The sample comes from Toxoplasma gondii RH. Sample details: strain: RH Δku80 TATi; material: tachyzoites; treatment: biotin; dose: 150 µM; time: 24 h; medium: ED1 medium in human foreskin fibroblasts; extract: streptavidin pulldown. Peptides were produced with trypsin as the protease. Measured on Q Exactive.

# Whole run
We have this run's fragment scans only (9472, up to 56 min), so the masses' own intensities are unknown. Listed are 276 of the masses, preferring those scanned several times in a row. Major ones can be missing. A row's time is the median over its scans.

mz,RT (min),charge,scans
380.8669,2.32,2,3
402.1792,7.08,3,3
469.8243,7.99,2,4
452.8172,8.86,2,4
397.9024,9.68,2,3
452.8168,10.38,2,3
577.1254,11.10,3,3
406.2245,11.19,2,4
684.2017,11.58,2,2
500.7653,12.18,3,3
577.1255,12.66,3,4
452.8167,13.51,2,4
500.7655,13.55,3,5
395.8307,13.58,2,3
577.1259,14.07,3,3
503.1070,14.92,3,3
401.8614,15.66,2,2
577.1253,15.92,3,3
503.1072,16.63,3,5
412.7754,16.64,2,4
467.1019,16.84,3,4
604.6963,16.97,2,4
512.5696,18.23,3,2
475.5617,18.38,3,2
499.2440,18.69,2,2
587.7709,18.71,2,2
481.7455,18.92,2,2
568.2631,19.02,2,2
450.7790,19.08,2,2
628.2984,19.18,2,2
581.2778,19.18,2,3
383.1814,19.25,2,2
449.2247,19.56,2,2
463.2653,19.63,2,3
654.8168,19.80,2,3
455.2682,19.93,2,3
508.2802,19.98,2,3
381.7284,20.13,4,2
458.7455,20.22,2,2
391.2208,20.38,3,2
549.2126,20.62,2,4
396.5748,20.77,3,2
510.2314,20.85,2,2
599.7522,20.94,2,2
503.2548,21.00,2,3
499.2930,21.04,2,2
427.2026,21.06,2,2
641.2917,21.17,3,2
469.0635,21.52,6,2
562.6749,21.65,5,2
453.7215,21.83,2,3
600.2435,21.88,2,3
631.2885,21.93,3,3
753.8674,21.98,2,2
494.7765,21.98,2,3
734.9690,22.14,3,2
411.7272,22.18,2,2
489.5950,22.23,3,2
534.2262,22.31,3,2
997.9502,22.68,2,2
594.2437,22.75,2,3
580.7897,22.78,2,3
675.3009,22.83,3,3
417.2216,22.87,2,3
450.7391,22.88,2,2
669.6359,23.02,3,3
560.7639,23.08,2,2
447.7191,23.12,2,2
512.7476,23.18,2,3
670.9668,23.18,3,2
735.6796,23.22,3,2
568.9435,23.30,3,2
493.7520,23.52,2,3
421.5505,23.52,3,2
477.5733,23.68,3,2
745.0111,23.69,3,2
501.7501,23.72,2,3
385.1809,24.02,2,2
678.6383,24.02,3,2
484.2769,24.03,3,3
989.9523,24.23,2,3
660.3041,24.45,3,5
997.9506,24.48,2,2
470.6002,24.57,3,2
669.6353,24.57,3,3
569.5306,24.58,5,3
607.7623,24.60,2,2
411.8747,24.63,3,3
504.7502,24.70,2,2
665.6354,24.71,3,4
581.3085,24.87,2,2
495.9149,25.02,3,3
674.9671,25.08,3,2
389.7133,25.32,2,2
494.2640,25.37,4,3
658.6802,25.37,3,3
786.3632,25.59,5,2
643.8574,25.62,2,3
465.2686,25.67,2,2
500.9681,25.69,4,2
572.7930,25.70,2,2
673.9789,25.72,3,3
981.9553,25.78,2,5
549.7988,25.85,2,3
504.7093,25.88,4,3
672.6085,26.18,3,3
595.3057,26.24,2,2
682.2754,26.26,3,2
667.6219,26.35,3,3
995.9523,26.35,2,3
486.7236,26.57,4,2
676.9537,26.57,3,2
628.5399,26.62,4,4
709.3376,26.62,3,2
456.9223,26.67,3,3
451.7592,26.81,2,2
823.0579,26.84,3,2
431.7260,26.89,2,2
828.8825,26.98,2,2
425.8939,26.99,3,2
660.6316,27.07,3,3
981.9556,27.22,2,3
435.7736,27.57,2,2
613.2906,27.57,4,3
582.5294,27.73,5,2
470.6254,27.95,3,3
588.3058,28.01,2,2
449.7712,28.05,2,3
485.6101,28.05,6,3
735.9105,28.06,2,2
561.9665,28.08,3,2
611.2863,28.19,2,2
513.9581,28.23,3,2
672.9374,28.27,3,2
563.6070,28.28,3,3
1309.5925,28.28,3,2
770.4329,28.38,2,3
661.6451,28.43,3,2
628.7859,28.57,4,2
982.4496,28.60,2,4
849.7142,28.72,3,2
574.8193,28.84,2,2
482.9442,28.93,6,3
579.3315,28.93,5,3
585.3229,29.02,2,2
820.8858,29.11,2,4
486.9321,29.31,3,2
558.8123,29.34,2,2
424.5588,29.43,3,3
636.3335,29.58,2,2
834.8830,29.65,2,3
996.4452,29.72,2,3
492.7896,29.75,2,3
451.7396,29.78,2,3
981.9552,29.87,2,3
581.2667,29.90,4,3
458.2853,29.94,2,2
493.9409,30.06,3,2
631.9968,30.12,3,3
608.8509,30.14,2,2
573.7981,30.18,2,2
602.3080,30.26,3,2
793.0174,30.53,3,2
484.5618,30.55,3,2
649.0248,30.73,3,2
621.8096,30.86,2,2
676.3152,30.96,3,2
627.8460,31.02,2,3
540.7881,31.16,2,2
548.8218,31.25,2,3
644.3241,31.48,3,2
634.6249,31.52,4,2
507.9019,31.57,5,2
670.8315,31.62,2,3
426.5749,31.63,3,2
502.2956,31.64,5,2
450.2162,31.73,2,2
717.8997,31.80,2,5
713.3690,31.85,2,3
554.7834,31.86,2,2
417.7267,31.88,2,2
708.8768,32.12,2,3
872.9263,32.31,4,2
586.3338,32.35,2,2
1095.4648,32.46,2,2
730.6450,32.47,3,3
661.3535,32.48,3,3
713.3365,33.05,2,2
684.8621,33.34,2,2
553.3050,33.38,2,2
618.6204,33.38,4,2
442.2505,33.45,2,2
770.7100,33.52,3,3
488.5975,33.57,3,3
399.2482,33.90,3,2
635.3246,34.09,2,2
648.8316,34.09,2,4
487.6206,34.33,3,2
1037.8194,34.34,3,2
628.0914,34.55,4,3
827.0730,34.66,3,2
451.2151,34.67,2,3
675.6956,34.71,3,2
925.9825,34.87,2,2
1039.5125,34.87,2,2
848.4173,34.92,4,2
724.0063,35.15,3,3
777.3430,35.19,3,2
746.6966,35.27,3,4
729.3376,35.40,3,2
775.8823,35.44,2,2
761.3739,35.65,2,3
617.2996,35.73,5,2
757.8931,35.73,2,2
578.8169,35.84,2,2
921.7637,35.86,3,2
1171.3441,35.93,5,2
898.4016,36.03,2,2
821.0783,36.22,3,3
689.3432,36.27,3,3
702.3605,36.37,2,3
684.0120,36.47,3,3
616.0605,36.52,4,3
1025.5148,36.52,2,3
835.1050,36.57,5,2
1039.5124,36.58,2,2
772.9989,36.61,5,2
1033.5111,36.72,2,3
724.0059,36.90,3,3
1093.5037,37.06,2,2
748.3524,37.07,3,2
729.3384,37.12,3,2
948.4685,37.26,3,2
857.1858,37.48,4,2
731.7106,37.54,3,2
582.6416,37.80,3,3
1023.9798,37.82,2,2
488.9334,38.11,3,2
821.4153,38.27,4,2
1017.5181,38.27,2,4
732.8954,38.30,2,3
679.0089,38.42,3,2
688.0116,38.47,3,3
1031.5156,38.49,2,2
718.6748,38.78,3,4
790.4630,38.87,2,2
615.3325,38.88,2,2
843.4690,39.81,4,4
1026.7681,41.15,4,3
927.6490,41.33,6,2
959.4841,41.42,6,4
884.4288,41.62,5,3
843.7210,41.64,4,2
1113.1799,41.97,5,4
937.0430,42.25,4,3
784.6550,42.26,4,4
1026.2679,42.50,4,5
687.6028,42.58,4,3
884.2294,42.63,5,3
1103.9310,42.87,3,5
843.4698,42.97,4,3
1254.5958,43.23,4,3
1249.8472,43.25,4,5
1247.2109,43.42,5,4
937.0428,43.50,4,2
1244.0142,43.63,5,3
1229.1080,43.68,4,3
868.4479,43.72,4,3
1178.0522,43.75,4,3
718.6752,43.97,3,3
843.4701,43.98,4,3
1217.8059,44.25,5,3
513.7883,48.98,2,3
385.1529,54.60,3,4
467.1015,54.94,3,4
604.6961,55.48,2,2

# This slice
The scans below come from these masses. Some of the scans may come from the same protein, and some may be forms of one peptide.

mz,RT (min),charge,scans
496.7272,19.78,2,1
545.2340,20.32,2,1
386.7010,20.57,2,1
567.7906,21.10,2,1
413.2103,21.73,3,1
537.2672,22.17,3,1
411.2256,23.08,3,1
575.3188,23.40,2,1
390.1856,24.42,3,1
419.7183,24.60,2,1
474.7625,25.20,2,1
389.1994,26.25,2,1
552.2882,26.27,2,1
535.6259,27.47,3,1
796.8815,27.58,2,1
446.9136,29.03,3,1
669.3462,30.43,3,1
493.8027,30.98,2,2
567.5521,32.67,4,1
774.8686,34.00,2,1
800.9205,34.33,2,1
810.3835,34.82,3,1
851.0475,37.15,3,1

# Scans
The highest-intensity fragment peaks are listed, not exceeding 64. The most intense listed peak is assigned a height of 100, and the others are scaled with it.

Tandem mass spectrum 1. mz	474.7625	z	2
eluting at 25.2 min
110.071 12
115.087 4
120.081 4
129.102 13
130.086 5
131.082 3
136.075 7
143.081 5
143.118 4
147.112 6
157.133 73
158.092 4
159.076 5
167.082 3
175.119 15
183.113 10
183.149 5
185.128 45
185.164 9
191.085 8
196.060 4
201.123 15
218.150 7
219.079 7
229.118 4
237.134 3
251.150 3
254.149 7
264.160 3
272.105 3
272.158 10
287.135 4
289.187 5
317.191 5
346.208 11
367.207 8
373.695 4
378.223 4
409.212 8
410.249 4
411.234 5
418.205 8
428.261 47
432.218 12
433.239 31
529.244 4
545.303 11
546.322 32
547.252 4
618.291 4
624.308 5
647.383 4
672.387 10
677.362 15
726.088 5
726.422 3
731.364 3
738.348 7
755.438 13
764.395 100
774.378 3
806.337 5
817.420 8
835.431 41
Rank 1: IASMISGAAK
ID confidence: 0.99
Competing matches: none close
Protein: Putative anonymous antigen-1 (TGRH88_051880, A0A7J6JYP1)
Matched peaks:
| m/z | ion |
|---|---|
| 115.087 | int. AA-CO |
| 129.102 | y1-H2O |
| 130.086 | y1-NH3 |
| 131.082 | int. AS-CO |
| 143.081 | int. AA |
| 147.112 | y1 |
| 157.133 | a2 |
| 159.076 | int. AS |
| 185.128 | b2 |
| 191.085 | int. SM-CO |
| 201.123 | y2-NH3 |
| 218.150 | y2 |
| 219.079 | int. SM |
| 254.149 | b3-H2O |
| 272.158 | b3 |
| 287.135 | int. SGAA |
| 289.187 | y3 |
| 346.208 | y4 |
| 373.695 | y8-H2O++ |
| 409.212 | y9-H2O++ |
| 433.239 | y5 |
| 546.322 | y6 |
| 677.362 | y7 |
| 764.395 | y8 |
| 817.420 | y9-H2O |
| 835.431 | y9 |

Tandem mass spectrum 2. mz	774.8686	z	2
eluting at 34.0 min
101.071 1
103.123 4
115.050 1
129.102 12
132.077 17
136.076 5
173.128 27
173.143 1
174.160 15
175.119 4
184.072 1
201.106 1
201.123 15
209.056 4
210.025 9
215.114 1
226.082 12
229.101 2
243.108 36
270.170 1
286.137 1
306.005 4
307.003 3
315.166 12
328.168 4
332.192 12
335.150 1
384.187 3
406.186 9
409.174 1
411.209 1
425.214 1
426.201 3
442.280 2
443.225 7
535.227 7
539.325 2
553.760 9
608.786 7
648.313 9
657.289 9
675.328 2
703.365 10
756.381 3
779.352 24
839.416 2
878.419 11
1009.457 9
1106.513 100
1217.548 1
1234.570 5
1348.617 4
Rank 1: SINQPMVMLEAC[+57.0215]R
ID confidence: 0.99
Competing matches: none close
Protein: Putative anonymous antigen-1 (TGRH88_051880, A0A7J6JYP1)
Matched peaks:
| m/z | ion |
|---|---|
| 101.071 | Imm-Q |
| 173.128 | a2 |
| 175.119 | y1 |
| 201.106 | int. PM-CO |
| 201.123 | b2 |
| 215.114 | int. NQ-CO |
| 229.101 | int. PM |
| 243.108 | int. NQ |
| 315.166 | b3 |
| 328.168 | int. PMV |
| 335.150 | y2 |
| 406.186 | y3 |
| 425.214 | b4-H2O |
| 426.201 | b4-NH3 |
| 443.225 | b4 |
| 535.227 | y4 |
| 553.760 | y9++ |
| 608.786 | y10-H2O++ |
| 648.313 | y5 |
| 779.352 | y6 |
| 878.419 | y7 |
| 1009.457 | y8 |
| 1106.513 | y9 |
| 1217.548 | y10-NH3 |
| 1234.570 | y10 |
| 1348.617 | y11 |

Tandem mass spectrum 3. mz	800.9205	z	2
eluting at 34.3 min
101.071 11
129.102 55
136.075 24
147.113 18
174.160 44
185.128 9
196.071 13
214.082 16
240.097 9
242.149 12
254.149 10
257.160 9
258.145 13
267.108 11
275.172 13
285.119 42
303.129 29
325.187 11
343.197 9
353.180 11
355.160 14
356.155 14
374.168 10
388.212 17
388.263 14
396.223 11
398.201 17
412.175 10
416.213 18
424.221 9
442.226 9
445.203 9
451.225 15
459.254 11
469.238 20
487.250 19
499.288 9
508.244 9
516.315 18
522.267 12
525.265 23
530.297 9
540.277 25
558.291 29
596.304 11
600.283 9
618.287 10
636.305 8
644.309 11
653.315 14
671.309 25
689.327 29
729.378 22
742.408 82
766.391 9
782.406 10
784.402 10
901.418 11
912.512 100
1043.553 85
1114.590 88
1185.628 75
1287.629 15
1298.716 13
Rank 1: GSSALAAMIGPEQLQK
ID confidence: 0.99
Competing matches: none close
Protein: Putative anonymous antigen-1 (TGRH88_051880, A0A7J6JYP1)
Matched peaks:
| m/z | ion |
|---|---|
| 101.071 | Imm-Q |
| 129.102 | y1-H2O |
| 147.113 | y1 |
| 185.128 | int. AL |
| 214.082 | b3-H2O |
| 242.149 | int. QL |
| 257.160 | y2-H2O |
| 258.145 | y2-NH3 |
| 275.172 | y2 |
| 285.119 | b4-H2O |
| 303.129 | b4 |
| 343.197 | int. SALA |
| 355.160 | int. PEQ |
| 398.201 | b5-H2O |
| 416.213 | b5 |
| 459.254 | a6 |
| 469.238 | b6-H2O |
| 487.250 | b6 |
| 499.288 | y4-NH3 |
| 516.315 | y4 |
| 540.277 | b7-H2O |
| 558.291 | b7 |
| 596.304 | int. PEQLQ |
| 689.327 | b8 |
| 742.408 | y6 |
| 782.406 | y7-NH3 |
| 784.402 | b9-H2O |
| 912.512 | y8 |
| 1043.553 | y9 |
| 1114.590 | y10 |
| 1185.628 | y11 |
| 1298.716 | y12 |

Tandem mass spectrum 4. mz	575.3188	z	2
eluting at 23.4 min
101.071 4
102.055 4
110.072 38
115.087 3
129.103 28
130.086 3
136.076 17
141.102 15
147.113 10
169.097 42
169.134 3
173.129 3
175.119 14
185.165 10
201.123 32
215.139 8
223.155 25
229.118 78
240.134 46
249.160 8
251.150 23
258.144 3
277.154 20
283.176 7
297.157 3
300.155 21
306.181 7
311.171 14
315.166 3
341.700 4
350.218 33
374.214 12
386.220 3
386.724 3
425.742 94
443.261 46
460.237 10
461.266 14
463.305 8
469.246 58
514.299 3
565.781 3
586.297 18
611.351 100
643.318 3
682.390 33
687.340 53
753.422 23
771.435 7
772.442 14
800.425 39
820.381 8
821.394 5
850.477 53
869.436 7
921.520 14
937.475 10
Rank 1: VEAPAAPAPGAAK
ID confidence: 0.99
Competing matches: none close
Protein: Acetyltransferase domain-containing protein (BN1205_074260, B9PKR9)
Matched peaks:
| m/z | ion |
|---|---|
| 102.055 | Imm-E |
| 129.103 | y1-H2O |
| 130.086 | y1-NH3 |
| 141.102 | int. AP-CO |
| 147.113 | y1 |
| 169.097 | int. AP |
| 201.123 | a2 |
| 229.118 | b2 |
| 240.134 | int. APA |
| 297.157 | int. APGA |
| 300.155 | b3 |
| 306.181 | y7++ |
| 311.171 | int. APAA |
| 341.700 | y8++ |
| 425.742 | y10++ |
| 443.261 | y5 |
| 461.266 | y11++ |
| 514.299 | y6 |
| 611.351 | y7 |
| 682.390 | y8 |
| 753.422 | y9 |
| 850.477 | y10 |
| 921.520 | y11 |

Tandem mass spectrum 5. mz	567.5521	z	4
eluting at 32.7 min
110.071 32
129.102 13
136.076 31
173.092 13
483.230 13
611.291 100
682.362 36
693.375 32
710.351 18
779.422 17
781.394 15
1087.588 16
Rank 1: RNPDAGVATAVQSVIQHQTFK
ID confidence: 0.90
Competing matches: none close
Protein: Putative anonymous antigen-1 (TGRH88_051880, A0A7J6JYP1)
Matched peaks:
| m/z | ion |
|---|---|
| 110.071 | Imm-H |
| 129.102 | y1-H2O |
| 173.092 | int. AT |
| 483.230 | b4 |
| 611.291 | b6 |
| 682.362 | a7 |
| 693.375 | y12++ |
| 710.351 | b7 |
| 779.422 | y14++ |
| 781.394 | b8 |
| 1087.588 | y9 |

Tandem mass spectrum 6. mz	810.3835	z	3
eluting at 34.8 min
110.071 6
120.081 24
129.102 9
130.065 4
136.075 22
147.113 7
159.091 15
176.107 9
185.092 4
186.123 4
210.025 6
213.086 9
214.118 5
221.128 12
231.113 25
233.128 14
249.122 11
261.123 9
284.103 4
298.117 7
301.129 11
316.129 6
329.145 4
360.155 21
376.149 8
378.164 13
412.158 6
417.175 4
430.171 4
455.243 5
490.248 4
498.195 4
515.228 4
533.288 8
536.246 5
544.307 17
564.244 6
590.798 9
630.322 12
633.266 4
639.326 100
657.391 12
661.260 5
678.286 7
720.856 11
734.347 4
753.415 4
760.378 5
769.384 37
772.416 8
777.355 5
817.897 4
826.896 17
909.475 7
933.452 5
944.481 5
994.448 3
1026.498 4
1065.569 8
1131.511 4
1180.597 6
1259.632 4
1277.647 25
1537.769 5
Rank 1: FTEWNVDPYPN[+0.9840]GVHDLPSNVK
ID confidence: 0.99
Competing matches: none close
Protein: Putative anonymous antigen-1 (TGRH88_051880, A0A7J6JYP1)
Matched peaks:
| m/z | ion |
|---|---|
| 110.071 | Imm-H |
| 120.081 | Imm-F |
| 129.102 | y1-H2O |
| 136.075 | Imm-Y |
| 147.113 | y1 |
| 159.091 | Imm-W |
| 185.092 | int. PS |
| 186.123 | int. NV-CO |
| 213.086 | int. DP |
| 214.118 | int. NV |
| 221.128 | a2 |
| 231.113 | b2-H2O |
| 233.128 | int. PY-CO |
| 249.122 | b2 |
| 261.123 | int. PY |
| 298.117 | int. EW-H2O |
| 301.129 | int. WN |
| 316.129 | int. EW |
| 329.145 | int. NVD |
| 360.155 | b3-H2O |
| 376.149 | int. DPY |
| 378.164 | b3 |
| 412.158 | int. EWN-H2O |
| 417.175 | int. TEW |
| 430.171 | int. EWN |
| 455.243 | y8++ |
| 533.288 | y10++ |
| 536.246 | a4 |
| 544.307 | y5 |
| 564.244 | b4 |
| 590.798 | y11++ |
| 630.322 | y12-H2O++ |
| 639.326 | y12++ |
| 657.391 | y6 |
| 661.260 | b5-NH3 |
| 678.286 | b5 |
| 720.856 | y13++ |
| 760.378 | y14-H2O++ |
| 769.384 | y14++ |
| 772.416 | y7 |
| 777.355 | b6 |
| 817.897 | y15-H2O++ |
| 826.896 | y15++ |
| 909.475 | y8 |
| 933.452 | y17++ |
| 1026.498 | y18++ |
| 1065.569 | y10 |
| 1180.597 | y11 |
| 1259.632 | y12-H2O |
| 1277.647 | y12 |
| 1537.769 | y14 |

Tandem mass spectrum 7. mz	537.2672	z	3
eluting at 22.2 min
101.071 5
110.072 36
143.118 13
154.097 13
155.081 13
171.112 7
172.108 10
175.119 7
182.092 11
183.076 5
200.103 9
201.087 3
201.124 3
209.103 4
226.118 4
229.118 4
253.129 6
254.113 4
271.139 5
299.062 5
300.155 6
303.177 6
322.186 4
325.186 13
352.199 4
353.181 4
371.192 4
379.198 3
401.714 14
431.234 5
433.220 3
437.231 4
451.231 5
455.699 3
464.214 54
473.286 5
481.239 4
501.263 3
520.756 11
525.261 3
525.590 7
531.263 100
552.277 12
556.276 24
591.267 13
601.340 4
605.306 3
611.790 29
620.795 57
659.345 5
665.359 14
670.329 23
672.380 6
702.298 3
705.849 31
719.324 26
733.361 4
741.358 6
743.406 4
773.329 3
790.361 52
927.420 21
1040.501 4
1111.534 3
Rank 1: QAAVEALHAQC[+57.0215]QQR
ID confidence: 0.99
Competing matches: none close
Protein: Putative anonymous antigen-1 (TGRH88_051880, A0A7J6JYP1)
Matched peaks:
| m/z | ion |
|---|---|
| 101.071 | a1 |
| 110.072 | Imm-H |
| 143.118 | int. AV-CO |
| 171.112 | int. AV |
| 172.108 | a2 |
| 175.119 | y1 |
| 182.092 | b2-H2O |
| 183.076 | b2-NH3 |
| 200.103 | b2 |
| 201.087 | int. EA |
| 201.124 | int. VE-CO |
| 209.103 | int. HA |
| 229.118 | int. VE |
| 253.129 | b3-H2O |
| 254.113 | b3-NH3 |
| 271.139 | b3 |
| 300.155 | int. AVE |
| 303.177 | y2 |
| 322.186 | int. ALH |
| 352.199 | b4-H2O |
| 353.181 | b4-NH3 |
| 371.192 | int. AAVE |
| 401.714 | b8-H2O++ |
| 431.234 | y3 |
| 437.231 | b9-H2O++ |
| 451.231 | int. EALH |
| 455.699 | y7-NH3++ |
| 464.214 | y7++ |
| 481.239 | b5-H2O |
| 501.263 | b10-H2O++ |
| 520.756 | y8++ |
| 531.263 | precursor-H2O+++ |
| 552.277 | b6-H2O |
| 556.276 | y9++ |
| 591.267 | y4 |
| 611.790 | y10-H2O++ |
| 620.795 | y10++ |
| 665.359 | b7-H2O |
| 670.329 | y11++ |
| 702.298 | y5-NH3 |
| 705.849 | y12++ |
| 719.324 | y5 |
| 773.329 | y6-NH3 |
| 790.361 | y6 |
| 927.420 | y7 |
| 1040.501 | y8 |
| 1111.534 | y9 |

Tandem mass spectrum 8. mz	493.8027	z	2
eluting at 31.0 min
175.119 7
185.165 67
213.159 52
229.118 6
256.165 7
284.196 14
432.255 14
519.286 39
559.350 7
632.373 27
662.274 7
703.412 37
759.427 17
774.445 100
Rank 1: VLAAISGLSR
ID confidence: 0.99
Competing matches: none close
Protein: Putative anonymous antigen-1 (TGRH88_051880, A0A7J6JYP1)
Matched peaks:
| m/z | ion |
|---|---|
| 175.119 | y1 |
| 185.165 | a2 |
| 213.159 | b2 |
| 256.165 | int. LAA |
| 284.196 | b3 |
| 432.255 | y4 |
| 519.286 | y5 |
| 632.373 | y6 |
| 703.412 | y7 |
| 774.445 | y8 |

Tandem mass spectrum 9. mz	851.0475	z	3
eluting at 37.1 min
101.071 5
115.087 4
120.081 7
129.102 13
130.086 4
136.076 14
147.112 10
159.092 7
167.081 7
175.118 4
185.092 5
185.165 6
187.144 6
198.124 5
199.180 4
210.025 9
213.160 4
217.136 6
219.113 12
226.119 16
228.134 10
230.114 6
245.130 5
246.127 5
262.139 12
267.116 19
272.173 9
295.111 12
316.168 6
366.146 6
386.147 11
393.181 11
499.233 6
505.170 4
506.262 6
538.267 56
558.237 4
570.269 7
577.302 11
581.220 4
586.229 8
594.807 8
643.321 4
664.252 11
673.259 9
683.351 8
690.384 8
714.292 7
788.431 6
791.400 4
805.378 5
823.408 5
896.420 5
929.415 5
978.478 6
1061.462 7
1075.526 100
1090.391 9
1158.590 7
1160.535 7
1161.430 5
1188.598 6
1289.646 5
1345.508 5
Rank 1: YMAGYQC[+57.0215]TDATTLPQC[+57.0215]IALMDK
ID confidence: 0.99
Competing matches: none close
Protein: Putative anonymous antigen-1 (TGRH88_051880, A0A7J6JYP1)
Matched peaks:
| m/z | ion |
|---|---|
| 101.071 | Imm-Q |
| 129.102 | y1-H2O |
| 130.086 | y1-NH3 |
| 136.076 | Imm-Y |
| 147.112 | y1 |
| 198.124 | int. PQ-CO |
| 217.136 | int. LM-CO |
| 226.119 | int. PQ |
| 245.130 | int. LM |
| 262.139 | y2 |
| 267.116 | a2 |
| 295.111 | b2 |
| 316.168 | int. ALM |
| 366.146 | b3 |
| 386.147 | int. PQC[+57.0215] |
| 393.181 | y3 |
| 499.233 | int. LPQC[+57.0215] |
| 505.170 | int. QC[+57.0215]TD |
| 506.262 | y4 |
| 538.267 | y9++ |
| 558.237 | a5 |
| 570.269 | int. PQC[+57.0215]IA |
| 577.302 | y5 |
| 586.229 | b5 |
| 594.807 | y10++ |
| 683.351 | int. PQC[+57.0215]IAL |
| 690.384 | y6 |
| 714.292 | b6 |
| 978.478 | y8 |
| 1075.526 | y9 |
| 1090.391 | b9 |
| 1161.430 | b10 |
| 1188.598 | y10 |
| 1289.646 | y11 |
| 1345.508 | b12-H2O |

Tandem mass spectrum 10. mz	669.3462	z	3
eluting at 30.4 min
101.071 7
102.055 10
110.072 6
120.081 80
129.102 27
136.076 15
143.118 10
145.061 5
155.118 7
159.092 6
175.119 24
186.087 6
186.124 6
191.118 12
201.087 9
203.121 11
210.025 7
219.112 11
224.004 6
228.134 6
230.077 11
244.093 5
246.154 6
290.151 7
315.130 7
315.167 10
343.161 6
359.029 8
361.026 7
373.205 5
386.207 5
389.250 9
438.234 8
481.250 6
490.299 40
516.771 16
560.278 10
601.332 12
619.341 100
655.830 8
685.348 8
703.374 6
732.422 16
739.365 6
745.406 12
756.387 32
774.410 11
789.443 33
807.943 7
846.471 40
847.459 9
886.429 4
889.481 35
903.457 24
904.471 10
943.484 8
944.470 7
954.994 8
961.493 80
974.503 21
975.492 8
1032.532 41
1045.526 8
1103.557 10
Rank 1: LKENAEAFAAN[+0.9840]GGIETTIR
ID confidence: 0.98
Competing matches: none close
Protein: Putative anonymous antigen-1 (TGRH88_051880, A0A7J6JYP1)
Matched peaks:
| m/z | ion |
|---|---|
| 102.055 | Imm-E |
| 120.081 | Imm-F |
| 175.119 | y1 |
| 186.087 | int. NA |
| 186.124 | y3-H2O++ |
| 191.118 | int. AF-CO |
| 201.087 | int. AE |
| 219.112 | int. AF |
| 228.134 | int. GGI |
| 230.077 | int. N[+0.9840]GG |
| 244.093 | int. EN |
| 290.151 | int. AFA |
| 315.130 | int. ENA |
| 343.161 | int. N[+0.9840]GGI |
| 389.250 | y3 |
| 481.250 | y9++ |
| 490.299 | y4 |
| 516.771 | y10++ |
| 601.332 | y5-H2O |
| 619.341 | y5 |
| 685.348 | b6 |
| 732.422 | y6 |
| 739.365 | b7-NH3 |
| 756.387 | b7 |
| 789.443 | y7 |
| 846.471 | y8 |
| 886.429 | b8-NH3 |
| 903.457 | b8 |
| 943.484 | y9-H2O |
| 944.470 | y9-NH3 |
| 961.493 | y9 |
| 974.503 | b9 |
| 1032.532 | y10 |
| 1045.526 | b10 |
| 1103.557 | y11 |

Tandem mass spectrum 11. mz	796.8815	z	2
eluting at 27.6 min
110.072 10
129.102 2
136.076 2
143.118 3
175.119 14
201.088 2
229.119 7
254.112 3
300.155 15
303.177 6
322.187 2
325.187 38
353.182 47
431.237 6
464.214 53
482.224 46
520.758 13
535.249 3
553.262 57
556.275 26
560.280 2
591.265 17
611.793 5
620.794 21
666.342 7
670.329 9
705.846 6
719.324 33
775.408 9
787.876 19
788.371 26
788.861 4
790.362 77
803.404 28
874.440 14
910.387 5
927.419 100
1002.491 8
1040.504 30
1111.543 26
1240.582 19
Relative to scan 7, the neutral mass is about 17.03 Da lighter. Recurring here: scan 7's y7++, y8, y8++, y9, y9++, y10++, y11++ and y12++. Shifted by that mass: scan 7's b3 to 254.112.
Rank 1: [-17.0265]-QAAVEALHAQC[+57.0215]QQR
ID confidence: 0.99
Competing matches: none close
Protein: Putative anonymous antigen-1 (TGRH88_051880, A0A7J6JYP1)
Matched peaks:
| m/z | ion |
|---|---|
| 110.072 | Imm-H |
| 175.119 | y1 |
| 201.088 | int. EA |
| 229.119 | int. VE |
| 254.112 | b3 |
| 300.155 | int. AVE |
| 303.177 | y2 |
| 322.187 | int. ALH |
| 325.187 | a4 |
| 353.182 | b4 |
| 431.237 | y3 |
| 464.214 | y7++ |
| 482.224 | b5 |
| 520.758 | y8++ |
| 535.249 | b6-H2O |
| 553.262 | b6 |
| 556.275 | y9++ |
| 591.265 | y4 |
| 611.793 | y10-H2O++ |
| 620.794 | y10++ |
| 666.342 | b7 |
| 670.329 | y11++ |
| 705.846 | y12++ |
| 719.324 | y5 |
| 775.408 | a8 |
| 787.876 | precursor-H2O++ |
| 788.371 | precursor-NH3++ |
| 790.362 | y6 |
| 803.404 | b8 |
| 874.440 | b9 |
| 910.387 | y7-NH3 |
| 927.419 | y7 |
| 1002.491 | b10 |
| 1040.504 | y8 |
| 1111.543 | y9 |
| 1240.582 | y10 |

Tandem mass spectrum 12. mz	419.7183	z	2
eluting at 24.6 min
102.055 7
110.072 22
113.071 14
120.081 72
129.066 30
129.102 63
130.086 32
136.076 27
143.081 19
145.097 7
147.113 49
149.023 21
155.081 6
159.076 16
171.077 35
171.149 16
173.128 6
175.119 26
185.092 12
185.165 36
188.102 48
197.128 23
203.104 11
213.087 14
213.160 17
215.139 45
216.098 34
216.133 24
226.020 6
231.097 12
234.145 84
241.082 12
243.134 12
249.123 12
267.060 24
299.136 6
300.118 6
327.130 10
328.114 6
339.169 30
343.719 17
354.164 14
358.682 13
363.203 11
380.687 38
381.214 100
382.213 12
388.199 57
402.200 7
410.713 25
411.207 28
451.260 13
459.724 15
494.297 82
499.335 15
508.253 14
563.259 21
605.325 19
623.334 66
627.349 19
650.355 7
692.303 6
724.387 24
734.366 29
Rank 1: NTEIFSK
ID confidence: 0.99
Competing matches: none close
Protein: Putative anonymous antigen-1 (TGRH88_051880, A0A7J6JYP1)
Matched peaks:
| m/z | ion |
|---|---|
| 102.055 | Imm-E |
| 120.081 | Imm-F |
| 129.102 | y1-H2O |
| 130.086 | y1-NH3 |
| 147.113 | y1 |
| 188.102 | a2 |
| 203.104 | int. TE-CO |
| 213.087 | int. TE-H2O |
| 215.139 | int. EI-CO |
| 216.098 | b2 |
| 216.133 | y2-H2O |
| 231.097 | int. TE |
| 234.145 | y2 |
| 243.134 | int. EI |
| 327.130 | b3-H2O |
| 328.114 | b3-NH3 |
| 363.203 | y3-H2O |
| 381.214 | y3 |
| 410.713 | precursor-H2O++ |
| 411.207 | precursor-NH3++ |
| 494.297 | y4 |
| 605.325 | y5-H2O |
| 623.334 | y5 |
| 724.387 | y6 |

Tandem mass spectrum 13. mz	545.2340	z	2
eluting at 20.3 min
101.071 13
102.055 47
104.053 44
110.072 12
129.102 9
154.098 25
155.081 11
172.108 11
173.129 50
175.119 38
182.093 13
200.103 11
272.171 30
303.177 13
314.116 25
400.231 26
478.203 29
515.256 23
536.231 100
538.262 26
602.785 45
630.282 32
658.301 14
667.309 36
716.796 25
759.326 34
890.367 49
Rank 1: QAMEDDQPR
ID confidence: 0.99
Competing matches: none close
Protein: Putative anonymous antigen-1 (TGRH88_051880, A0A7J6JYP1)
Matched peaks:
| m/z | ion |
|---|---|
| 101.071 | a1 |
| 102.055 | Imm-E |
| 104.053 | Imm-M |
| 172.108 | a2 |
| 175.119 | y1 |
| 182.093 | b2-H2O |
| 200.103 | b2 |
| 272.171 | y2 |
| 314.116 | b3-NH3 |
| 400.231 | y3 |
| 515.256 | y4 |
| 536.231 | precursor-H2O++ |
| 630.282 | y5 |
| 759.326 | y6 |
| 890.367 | y7 |

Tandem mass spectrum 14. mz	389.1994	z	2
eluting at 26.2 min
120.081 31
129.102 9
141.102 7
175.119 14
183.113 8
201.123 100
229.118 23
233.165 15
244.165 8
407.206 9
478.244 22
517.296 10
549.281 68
Rank 1: DLAATMR
ID confidence: 0.98
Competing matches: none close
Protein: Putative anonymous antigen-1 (TGRH88_051880, A0A7J6JYP1)
Matched peaks:
| m/z | ion |
|---|---|
| 175.119 | y1 |
| 201.123 | a2 |
| 229.118 | b2 |
| 407.206 | y3 |
| 478.244 | y4 |
| 549.281 | y5 |

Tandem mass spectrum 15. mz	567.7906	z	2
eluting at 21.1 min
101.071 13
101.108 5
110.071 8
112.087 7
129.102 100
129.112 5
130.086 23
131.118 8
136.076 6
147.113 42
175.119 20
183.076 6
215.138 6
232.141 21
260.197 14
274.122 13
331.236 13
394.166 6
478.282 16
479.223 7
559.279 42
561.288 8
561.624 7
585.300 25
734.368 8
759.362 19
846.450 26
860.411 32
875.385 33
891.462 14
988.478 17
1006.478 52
Rank 1: KC[+57.0215]NC[+57.0215]LQALK
ID confidence: 0.99
Competing matches: none close
Protein: Putative anonymous antigen-1 (TGRH88_051880, A0A7J6JYP1)
Matched peaks:
| m/z | ion |
|---|---|
| 101.071 | Imm-Q |
| 101.108 | a1 |
| 129.102 | y1-H2O |
| 130.086 | y1-NH3 |
| 147.113 | y1 |
| 260.197 | y2 |
| 274.122 | int. C[+57.0215]L |
| 331.236 | y3 |
| 394.166 | b6-NH3++ |
| 559.279 | precursor-NH3++ |
| 846.450 | y7 |
| 875.385 | b7 |
| 988.478 | b8 |
| 1006.478 | y8 |

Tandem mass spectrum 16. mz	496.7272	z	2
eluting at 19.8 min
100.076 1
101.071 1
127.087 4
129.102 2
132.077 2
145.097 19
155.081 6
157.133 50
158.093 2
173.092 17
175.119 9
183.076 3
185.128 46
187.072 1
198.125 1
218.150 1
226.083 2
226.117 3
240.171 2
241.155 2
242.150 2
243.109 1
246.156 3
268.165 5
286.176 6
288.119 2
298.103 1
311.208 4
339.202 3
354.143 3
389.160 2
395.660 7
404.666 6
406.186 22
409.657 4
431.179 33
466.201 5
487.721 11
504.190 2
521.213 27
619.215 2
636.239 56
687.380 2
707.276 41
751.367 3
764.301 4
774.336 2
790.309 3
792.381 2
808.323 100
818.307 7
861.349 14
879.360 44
Rank 1: IATADDC[+57.0215]AR
ID confidence: 0.99
Competing matches: none close
Protein: Putative anonymous antigen-1 (TGRH88_051880, A0A7J6JYP1)
Matched peaks:
| m/z | ion |
|---|---|
| 145.097 | int. AT-CO |
| 155.081 | int. AT-H2O |
| 157.133 | a2 |
| 158.093 | y1-NH3 |
| 173.092 | int. AT |
| 175.119 | y1 |
| 185.128 | b2 |
| 187.072 | int. AD |
| 246.156 | y2 |
| 268.165 | b3-H2O |
| 286.176 | b3 |
| 288.119 | int. TAD |
| 339.202 | b4-H2O |
| 354.143 | y6++ |
| 389.160 | y3-NH3 |
| 395.660 | y7-H2O++ |
| 404.666 | y7++ |
| 406.186 | y3 |
| 431.179 | y8-H2O++ |
| 487.721 | precursor-H2O++ |
| 504.190 | y4-NH3 |
| 521.213 | y4 |
| 619.215 | y5-NH3 |
| 636.239 | y5 |
| 707.276 | y6 |
| 790.309 | y7-H2O |
| 808.323 | y7 |
| 861.349 | y8-H2O |
| 879.360 | y8 |

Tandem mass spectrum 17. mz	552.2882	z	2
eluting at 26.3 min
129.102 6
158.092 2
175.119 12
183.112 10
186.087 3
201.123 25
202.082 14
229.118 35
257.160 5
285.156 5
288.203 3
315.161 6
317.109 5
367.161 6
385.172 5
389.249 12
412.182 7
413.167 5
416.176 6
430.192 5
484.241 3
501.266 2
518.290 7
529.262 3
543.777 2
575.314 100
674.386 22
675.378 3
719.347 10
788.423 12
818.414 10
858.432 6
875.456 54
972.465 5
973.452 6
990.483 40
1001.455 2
Rank 1: IDSNVGETLR
ID confidence: 0.99
Competing matches: none close
Protein: Putative anonymous antigen-1 (TGRH88_051880, A0A7J6JYP1)
Matched peaks:
| m/z | ion |
|---|---|
| 158.092 | y1-NH3 |
| 175.119 | y1 |
| 201.123 | a2 |
| 202.082 | int. SN |
| 229.118 | b2 |
| 288.203 | y2 |
| 317.109 | int. DSN |
| 389.249 | y3 |
| 412.182 | b4-H2O |
| 413.167 | b4-NH3 |
| 416.176 | int. DSNV |
| 430.192 | b4 |
| 501.266 | y4-NH3 |
| 518.290 | y4 |
| 529.262 | b5 |
| 543.777 | precursor-NH3++ |
| 575.314 | y5 |
| 674.386 | y6 |
| 788.423 | y7 |
| 858.432 | y8-NH3 |
| 875.456 | y8 |
| 972.465 | y9-H2O |
| 973.452 | y9-NH3 |
| 990.483 | y9 |

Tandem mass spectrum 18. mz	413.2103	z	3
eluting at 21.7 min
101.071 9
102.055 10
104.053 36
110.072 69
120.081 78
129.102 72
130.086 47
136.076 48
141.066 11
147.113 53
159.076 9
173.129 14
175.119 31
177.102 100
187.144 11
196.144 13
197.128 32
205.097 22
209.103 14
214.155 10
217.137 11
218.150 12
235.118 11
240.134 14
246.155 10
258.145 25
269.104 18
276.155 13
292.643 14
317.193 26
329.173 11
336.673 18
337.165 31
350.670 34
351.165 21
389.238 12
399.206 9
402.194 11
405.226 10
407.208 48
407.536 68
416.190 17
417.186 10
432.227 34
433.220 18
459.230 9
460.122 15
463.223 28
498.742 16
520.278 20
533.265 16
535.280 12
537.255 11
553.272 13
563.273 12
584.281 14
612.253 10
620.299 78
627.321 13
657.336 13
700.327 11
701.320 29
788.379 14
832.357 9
Rank 1: QLAHMHMIEK
ID confidence: 0.99
Competing matches: none close
Protein: Putative anonymous antigen-1 (TGRH88_051880, A0A7J6JYP1)
Matched peaks:
| m/z | ion |
|---|---|
| 101.071 | a1 |
| 102.055 | Imm-E |
| 104.053 | Imm-M |
| 110.072 | Imm-H |
| 129.102 | y1-H2O |
| 130.086 | y1-NH3 |
| 147.113 | y1 |
| 209.103 | int. AH |
| 214.155 | a2 |
| 258.145 | y2-H2O |
| 269.104 | int. HM |
| 276.155 | y2 |
| 329.173 | y5++ |
| 350.670 | b6-H2O++ |
| 351.165 | b6-NH3++ |
| 389.238 | y3 |
| 407.208 | precursor-H2O+++ |
| 407.536 | precursor-NH3+++ |
| 416.190 | b7-H2O++ |
| 433.220 | b4-NH3 |
| 463.223 | y7++ |
| 498.742 | y8++ |
| 520.278 | y4 |
| 537.255 | b9-H2O++ |
| 563.273 | b5-H2O |
| 657.336 | y5 |
| 700.327 | b6-H2O |
| 701.320 | b6-NH3 |
| 788.379 | y6 |
| 832.357 | b7-NH3 |

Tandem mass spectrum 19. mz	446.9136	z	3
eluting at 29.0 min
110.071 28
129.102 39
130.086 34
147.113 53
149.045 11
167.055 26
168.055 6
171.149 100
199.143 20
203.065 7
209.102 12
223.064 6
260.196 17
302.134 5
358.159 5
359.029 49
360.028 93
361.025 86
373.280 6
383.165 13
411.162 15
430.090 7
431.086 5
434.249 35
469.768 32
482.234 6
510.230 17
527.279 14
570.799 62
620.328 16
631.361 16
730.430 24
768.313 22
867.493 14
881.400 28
Rank 1: VVSDAHVEELLK
ID confidence: 0.99
Competing matches: none close
Protein: Putative anonymous antigen-1 (TGRH88_051880, A0A7J6JYP1)
Matched peaks:
| m/z | ion |
|---|---|
| 110.071 | Imm-H |
| 129.102 | y1-H2O |
| 130.086 | y1-NH3 |
| 147.113 | y1 |
| 171.149 | a2 |
| 199.143 | b2 |
| 203.065 | int. SD |
| 209.102 | int. AH |
| 260.196 | y2 |
| 302.134 | int. VSD |
| 358.159 | int. VEE |
| 373.280 | y3 |
| 411.162 | int. SDAH |
| 434.249 | y7++ |
| 469.768 | y8++ |
| 527.279 | y9++ |
| 570.799 | y10++ |
| 620.328 | y11++ |
| 631.361 | y5 |
| 730.430 | y6 |
| 867.493 | y7 |

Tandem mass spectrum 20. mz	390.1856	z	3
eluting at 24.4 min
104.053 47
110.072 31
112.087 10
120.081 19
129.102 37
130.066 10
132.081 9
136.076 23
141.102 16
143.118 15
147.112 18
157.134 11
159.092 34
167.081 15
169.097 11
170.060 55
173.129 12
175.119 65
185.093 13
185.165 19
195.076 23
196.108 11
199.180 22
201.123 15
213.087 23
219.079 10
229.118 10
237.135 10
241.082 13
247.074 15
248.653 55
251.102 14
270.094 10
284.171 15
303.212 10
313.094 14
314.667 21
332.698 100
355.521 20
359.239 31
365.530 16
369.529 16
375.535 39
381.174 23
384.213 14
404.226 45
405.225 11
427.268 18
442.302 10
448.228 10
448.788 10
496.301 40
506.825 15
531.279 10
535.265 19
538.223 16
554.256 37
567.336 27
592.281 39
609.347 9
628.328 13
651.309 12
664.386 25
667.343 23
Rank 1: EEMDPAHIAR
ID confidence: 0.98
Competing matches: none close
Protein: Putative anonymous antigen-1 (TGRH88_051880, A0A7J6JYP1)
Matched peaks:
| m/z | ion |
|---|---|
| 104.053 | Imm-M |
| 110.072 | Imm-H |
| 112.087 | Imm-R-NH3 |
| 175.119 | y1 |
| 241.082 | b2-H2O |
| 248.653 | y4++ |
| 284.171 | y5++ |
| 332.698 | y6++ |
| 359.239 | y3 |
| 496.301 | y4 |
| 567.336 | y5 |
| 664.386 | y6 |

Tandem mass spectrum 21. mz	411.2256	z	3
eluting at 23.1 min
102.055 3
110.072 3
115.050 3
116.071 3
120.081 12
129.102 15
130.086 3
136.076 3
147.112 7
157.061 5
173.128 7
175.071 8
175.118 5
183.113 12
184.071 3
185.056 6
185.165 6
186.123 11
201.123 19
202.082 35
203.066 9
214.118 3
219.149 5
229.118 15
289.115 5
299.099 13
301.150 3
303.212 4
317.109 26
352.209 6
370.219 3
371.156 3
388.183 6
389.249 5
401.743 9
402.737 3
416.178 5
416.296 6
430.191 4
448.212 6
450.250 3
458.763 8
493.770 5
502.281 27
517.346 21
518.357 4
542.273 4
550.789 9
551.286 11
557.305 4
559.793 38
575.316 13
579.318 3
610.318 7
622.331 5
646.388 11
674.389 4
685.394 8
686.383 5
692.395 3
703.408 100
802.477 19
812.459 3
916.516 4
Against scan 17, the neutral mass is about 128.09 Da heavier. The peaks in common include scan 17's b2 and b4. Moved by the same mass: scan 17's y1 to 303.212 (y2 here), y2 to 416.296 (y3 here), y3 to 517.346 (y4 here), y4 to 646.388 (y5 here), y5 to 703.408 (y6 here).
Rank 1: IDSNVGETLRK
ID confidence: 0.99
Competing matches: none close
Protein: Putative anonymous antigen-1 (TGRH88_051880, A0A7J6JYP1)
Matched peaks:
| m/z | ion |
|---|---|
| 102.055 | Imm-E |
| 129.102 | y1-H2O |
| 130.086 | y1-NH3 |
| 147.112 | y1 |
| 175.071 | int. DS-CO |
| 184.071 | int. SN-H2O |
| 185.056 | int. DS-H2O |
| 186.123 | int. NV-CO |
| 201.123 | a2 |
| 202.082 | int. SN |
| 203.066 | int. DS |
| 214.118 | int. NV |
| 229.118 | b2 |
| 299.099 | int. DSN-H2O |
| 301.150 | int. SNV |
| 303.212 | y2 |
| 317.109 | int. DSN |
| 352.209 | y6++ |
| 401.743 | y7++ |
| 416.178 | int. DSNV |
| 416.296 | y3 |
| 430.191 | b4 |
| 450.250 | y8-NH3++ |
| 458.763 | y8++ |
| 493.770 | y9-NH3++ |
| 502.281 | y9++ |
| 517.346 | y4 |
| 550.789 | y10-H2O++ |
| 551.286 | y10-NH3++ |
| 559.793 | y10++ |
| 646.388 | y5 |
| 685.394 | y6-H2O |
| 686.383 | y6-NH3 |
| 703.408 | y6 |
| 802.477 | y7 |
| 916.516 | y8 |

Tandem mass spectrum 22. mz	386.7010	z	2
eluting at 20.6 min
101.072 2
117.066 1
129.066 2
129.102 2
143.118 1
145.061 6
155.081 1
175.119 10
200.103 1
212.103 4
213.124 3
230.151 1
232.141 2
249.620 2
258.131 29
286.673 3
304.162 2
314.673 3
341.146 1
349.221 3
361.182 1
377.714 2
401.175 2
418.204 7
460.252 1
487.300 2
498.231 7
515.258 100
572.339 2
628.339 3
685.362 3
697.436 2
Rank 1: SGLPNER
ID confidence: 0.99
Competing matches: none close
Protein: Putative anonymous antigen-1 (TGRH88_051880, A0A7J6JYP1)
Matched peaks:
| m/z | ion |
|---|---|
| 117.066 | a2 |
| 145.061 | b2 |
| 175.119 | y1 |
| 212.103 | int. PN |
| 230.151 | a3 |
| 249.620 | y4-NH3++ |
| 258.131 | y4++ |
| 304.162 | y2 |
| 314.673 | y5++ |
| 341.146 | int. PNE |
| 401.175 | y3-NH3 |
| 418.204 | y3 |
| 498.231 | y4-NH3 |
| 515.258 | y4 |
| 628.339 | y5 |
| 685.362 | y6 |

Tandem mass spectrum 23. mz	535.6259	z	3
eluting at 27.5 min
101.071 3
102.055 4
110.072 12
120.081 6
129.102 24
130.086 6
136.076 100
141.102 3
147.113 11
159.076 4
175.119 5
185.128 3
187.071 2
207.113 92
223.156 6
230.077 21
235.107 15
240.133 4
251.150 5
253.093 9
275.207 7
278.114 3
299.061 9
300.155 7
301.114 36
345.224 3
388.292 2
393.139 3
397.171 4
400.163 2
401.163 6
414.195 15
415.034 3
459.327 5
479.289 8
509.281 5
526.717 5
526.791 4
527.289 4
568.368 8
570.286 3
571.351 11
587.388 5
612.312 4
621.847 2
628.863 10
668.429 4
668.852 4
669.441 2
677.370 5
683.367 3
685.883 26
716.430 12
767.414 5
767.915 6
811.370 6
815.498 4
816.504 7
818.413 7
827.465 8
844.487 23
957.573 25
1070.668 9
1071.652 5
Rank 1: AYNDALIQEQALKK
ID confidence: 0.99
Competing matches: none close
Protein: Putative anonymous antigen-1 (TGRH88_051880, A0A7J6JYP1)
Matched peaks:
| m/z | ion |
|---|---|
| 101.071 | Imm-Q |
| 102.055 | Imm-E |
| 129.102 | y1-H2O |
| 130.086 | y1-NH3 |
| 136.076 | Imm-Y |
| 147.113 | y1 |
| 159.076 | int. DA-CO |
| 185.128 | int. AL |
| 187.071 | int. DA |
| 207.113 | a2 |
| 230.077 | int. ND |
| 235.107 | b2 |
| 275.207 | y2 |
| 278.114 | int. YN |
| 300.155 | int. DAL |
| 301.114 | int. NDA |
| 388.292 | y3 |
| 393.139 | int. YND |
| 414.195 | int. NDAL |
| 459.327 | y4 |
| 479.289 | y8++ |
| 571.351 | y10++ |
| 587.388 | y5 |
| 628.863 | y11++ |
| 677.370 | y12-NH3++ |
| 685.883 | y12++ |
| 716.430 | y6 |
| 767.414 | y13++ |
| 767.915 | y13++ 13C |
| 827.465 | y7-NH3 |
| 844.487 | y7 |
| 957.573 | y8 |
| 1070.668 | y9 |

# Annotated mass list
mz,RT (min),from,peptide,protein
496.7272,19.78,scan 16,IATADDC[+57.0215]AR,Putative anonymous antigen-1 (A0A7J6JYP1)
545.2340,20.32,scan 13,QAMEDDQPR,Putative anonymous antigen-1 (A0A7J6JYP1)
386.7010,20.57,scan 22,SGLPNER,Putative anonymous antigen-1 (A0A7J6JYP1)
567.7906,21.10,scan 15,KC[+57.0215]NC[+57.0215]LQALK,Putative anonymous antigen-1 (A0A7J6JYP1)
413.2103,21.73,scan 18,QLAHMHMIEK,Putative anonymous antigen-1 (A0A7J6JYP1)
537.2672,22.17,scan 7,QAAVEALHAQC[+57.0215]QQR,Putative anonymous antigen-1 (A0A7J6JYP1)
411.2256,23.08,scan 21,IDSNVGETLRK,Putative anonymous antigen-1 (A0A7J6JYP1)
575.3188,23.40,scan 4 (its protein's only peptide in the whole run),VEAPAAPAPGAAK,Acetyltransferase domain-containing protein (B9PKR9) (rests on one peptide)
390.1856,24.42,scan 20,EEMDPAHIAR,Putative anonymous antigen-1 (A0A7J6JYP1)
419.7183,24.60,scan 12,NTEIFSK,Putative anonymous antigen-1 (A0A7J6JYP1)
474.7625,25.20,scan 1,IASMISGAAK,Putative anonymous antigen-1 (A0A7J6JYP1)
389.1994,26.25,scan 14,DLAATMR,Putative anonymous antigen-1 (A0A7J6JYP1)
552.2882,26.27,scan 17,IDSNVGETLR,Putative anonymous antigen-1 (A0A7J6JYP1)
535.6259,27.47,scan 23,AYNDALIQEQALKK,Putative anonymous antigen-1 (A0A7J6JYP1)
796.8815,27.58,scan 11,[-17.0265]-QAAVEALHAQC[+57.0215]QQR,Putative anonymous antigen-1 (A0A7J6JYP1)
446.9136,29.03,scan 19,VVSDAHVEELLK,Putative anonymous antigen-1 (A0A7J6JYP1)
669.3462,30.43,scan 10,LKENAEAFAAN[+0.9840]GGIETTIR,Putative anonymous antigen-1 (A0A7J6JYP1)
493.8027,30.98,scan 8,VLAAISGLSR,Putative anonymous antigen-1 (A0A7J6JYP1)
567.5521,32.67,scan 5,RNPDAGVATAVQSVIQHQTFK,Putative anonymous antigen-1 (A0A7J6JYP1)
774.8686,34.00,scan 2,SINQPMVMLEAC[+57.0215]R,Putative anonymous antigen-1 (A0A7J6JYP1)
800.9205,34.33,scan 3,GSSALAAMIGPEQLQK,Putative anonymous antigen-1 (A0A7J6JYP1)
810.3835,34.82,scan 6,FTEWNVDPYPN[+0.9840]GVHDLPSNVK,Putative anonymous antigen-1 (A0A7J6JYP1)
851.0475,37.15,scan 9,YMAGYQC[+57.0215]TDATTLPQC[+57.0215]IALMDK,Putative anonymous antigen-1 (A0A7J6JYP1)

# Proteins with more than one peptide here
- Scans 1, 2, 3, 5, 6, 7, 8, 9, 10, 11, 12, 13, 14, 15, 16, 17, 18, 19, 20, 21, 22 and 23: 21 peptides of Putative anonymous antigen-1 (TGRH88_051880, A0A7J6JYP1). These scans cover residues 8-28, 95-104, 223-244, 255-270, 332-341, 561-569, 591-600, 694-700, 786-804, 1465-1474, 1480-1493, 1659-1667, 1807-1813, 1871-1882, 1966-1972, 2143-2161, 2255-2267, 2284-2297 and 2495-2515 of its 2639 residues.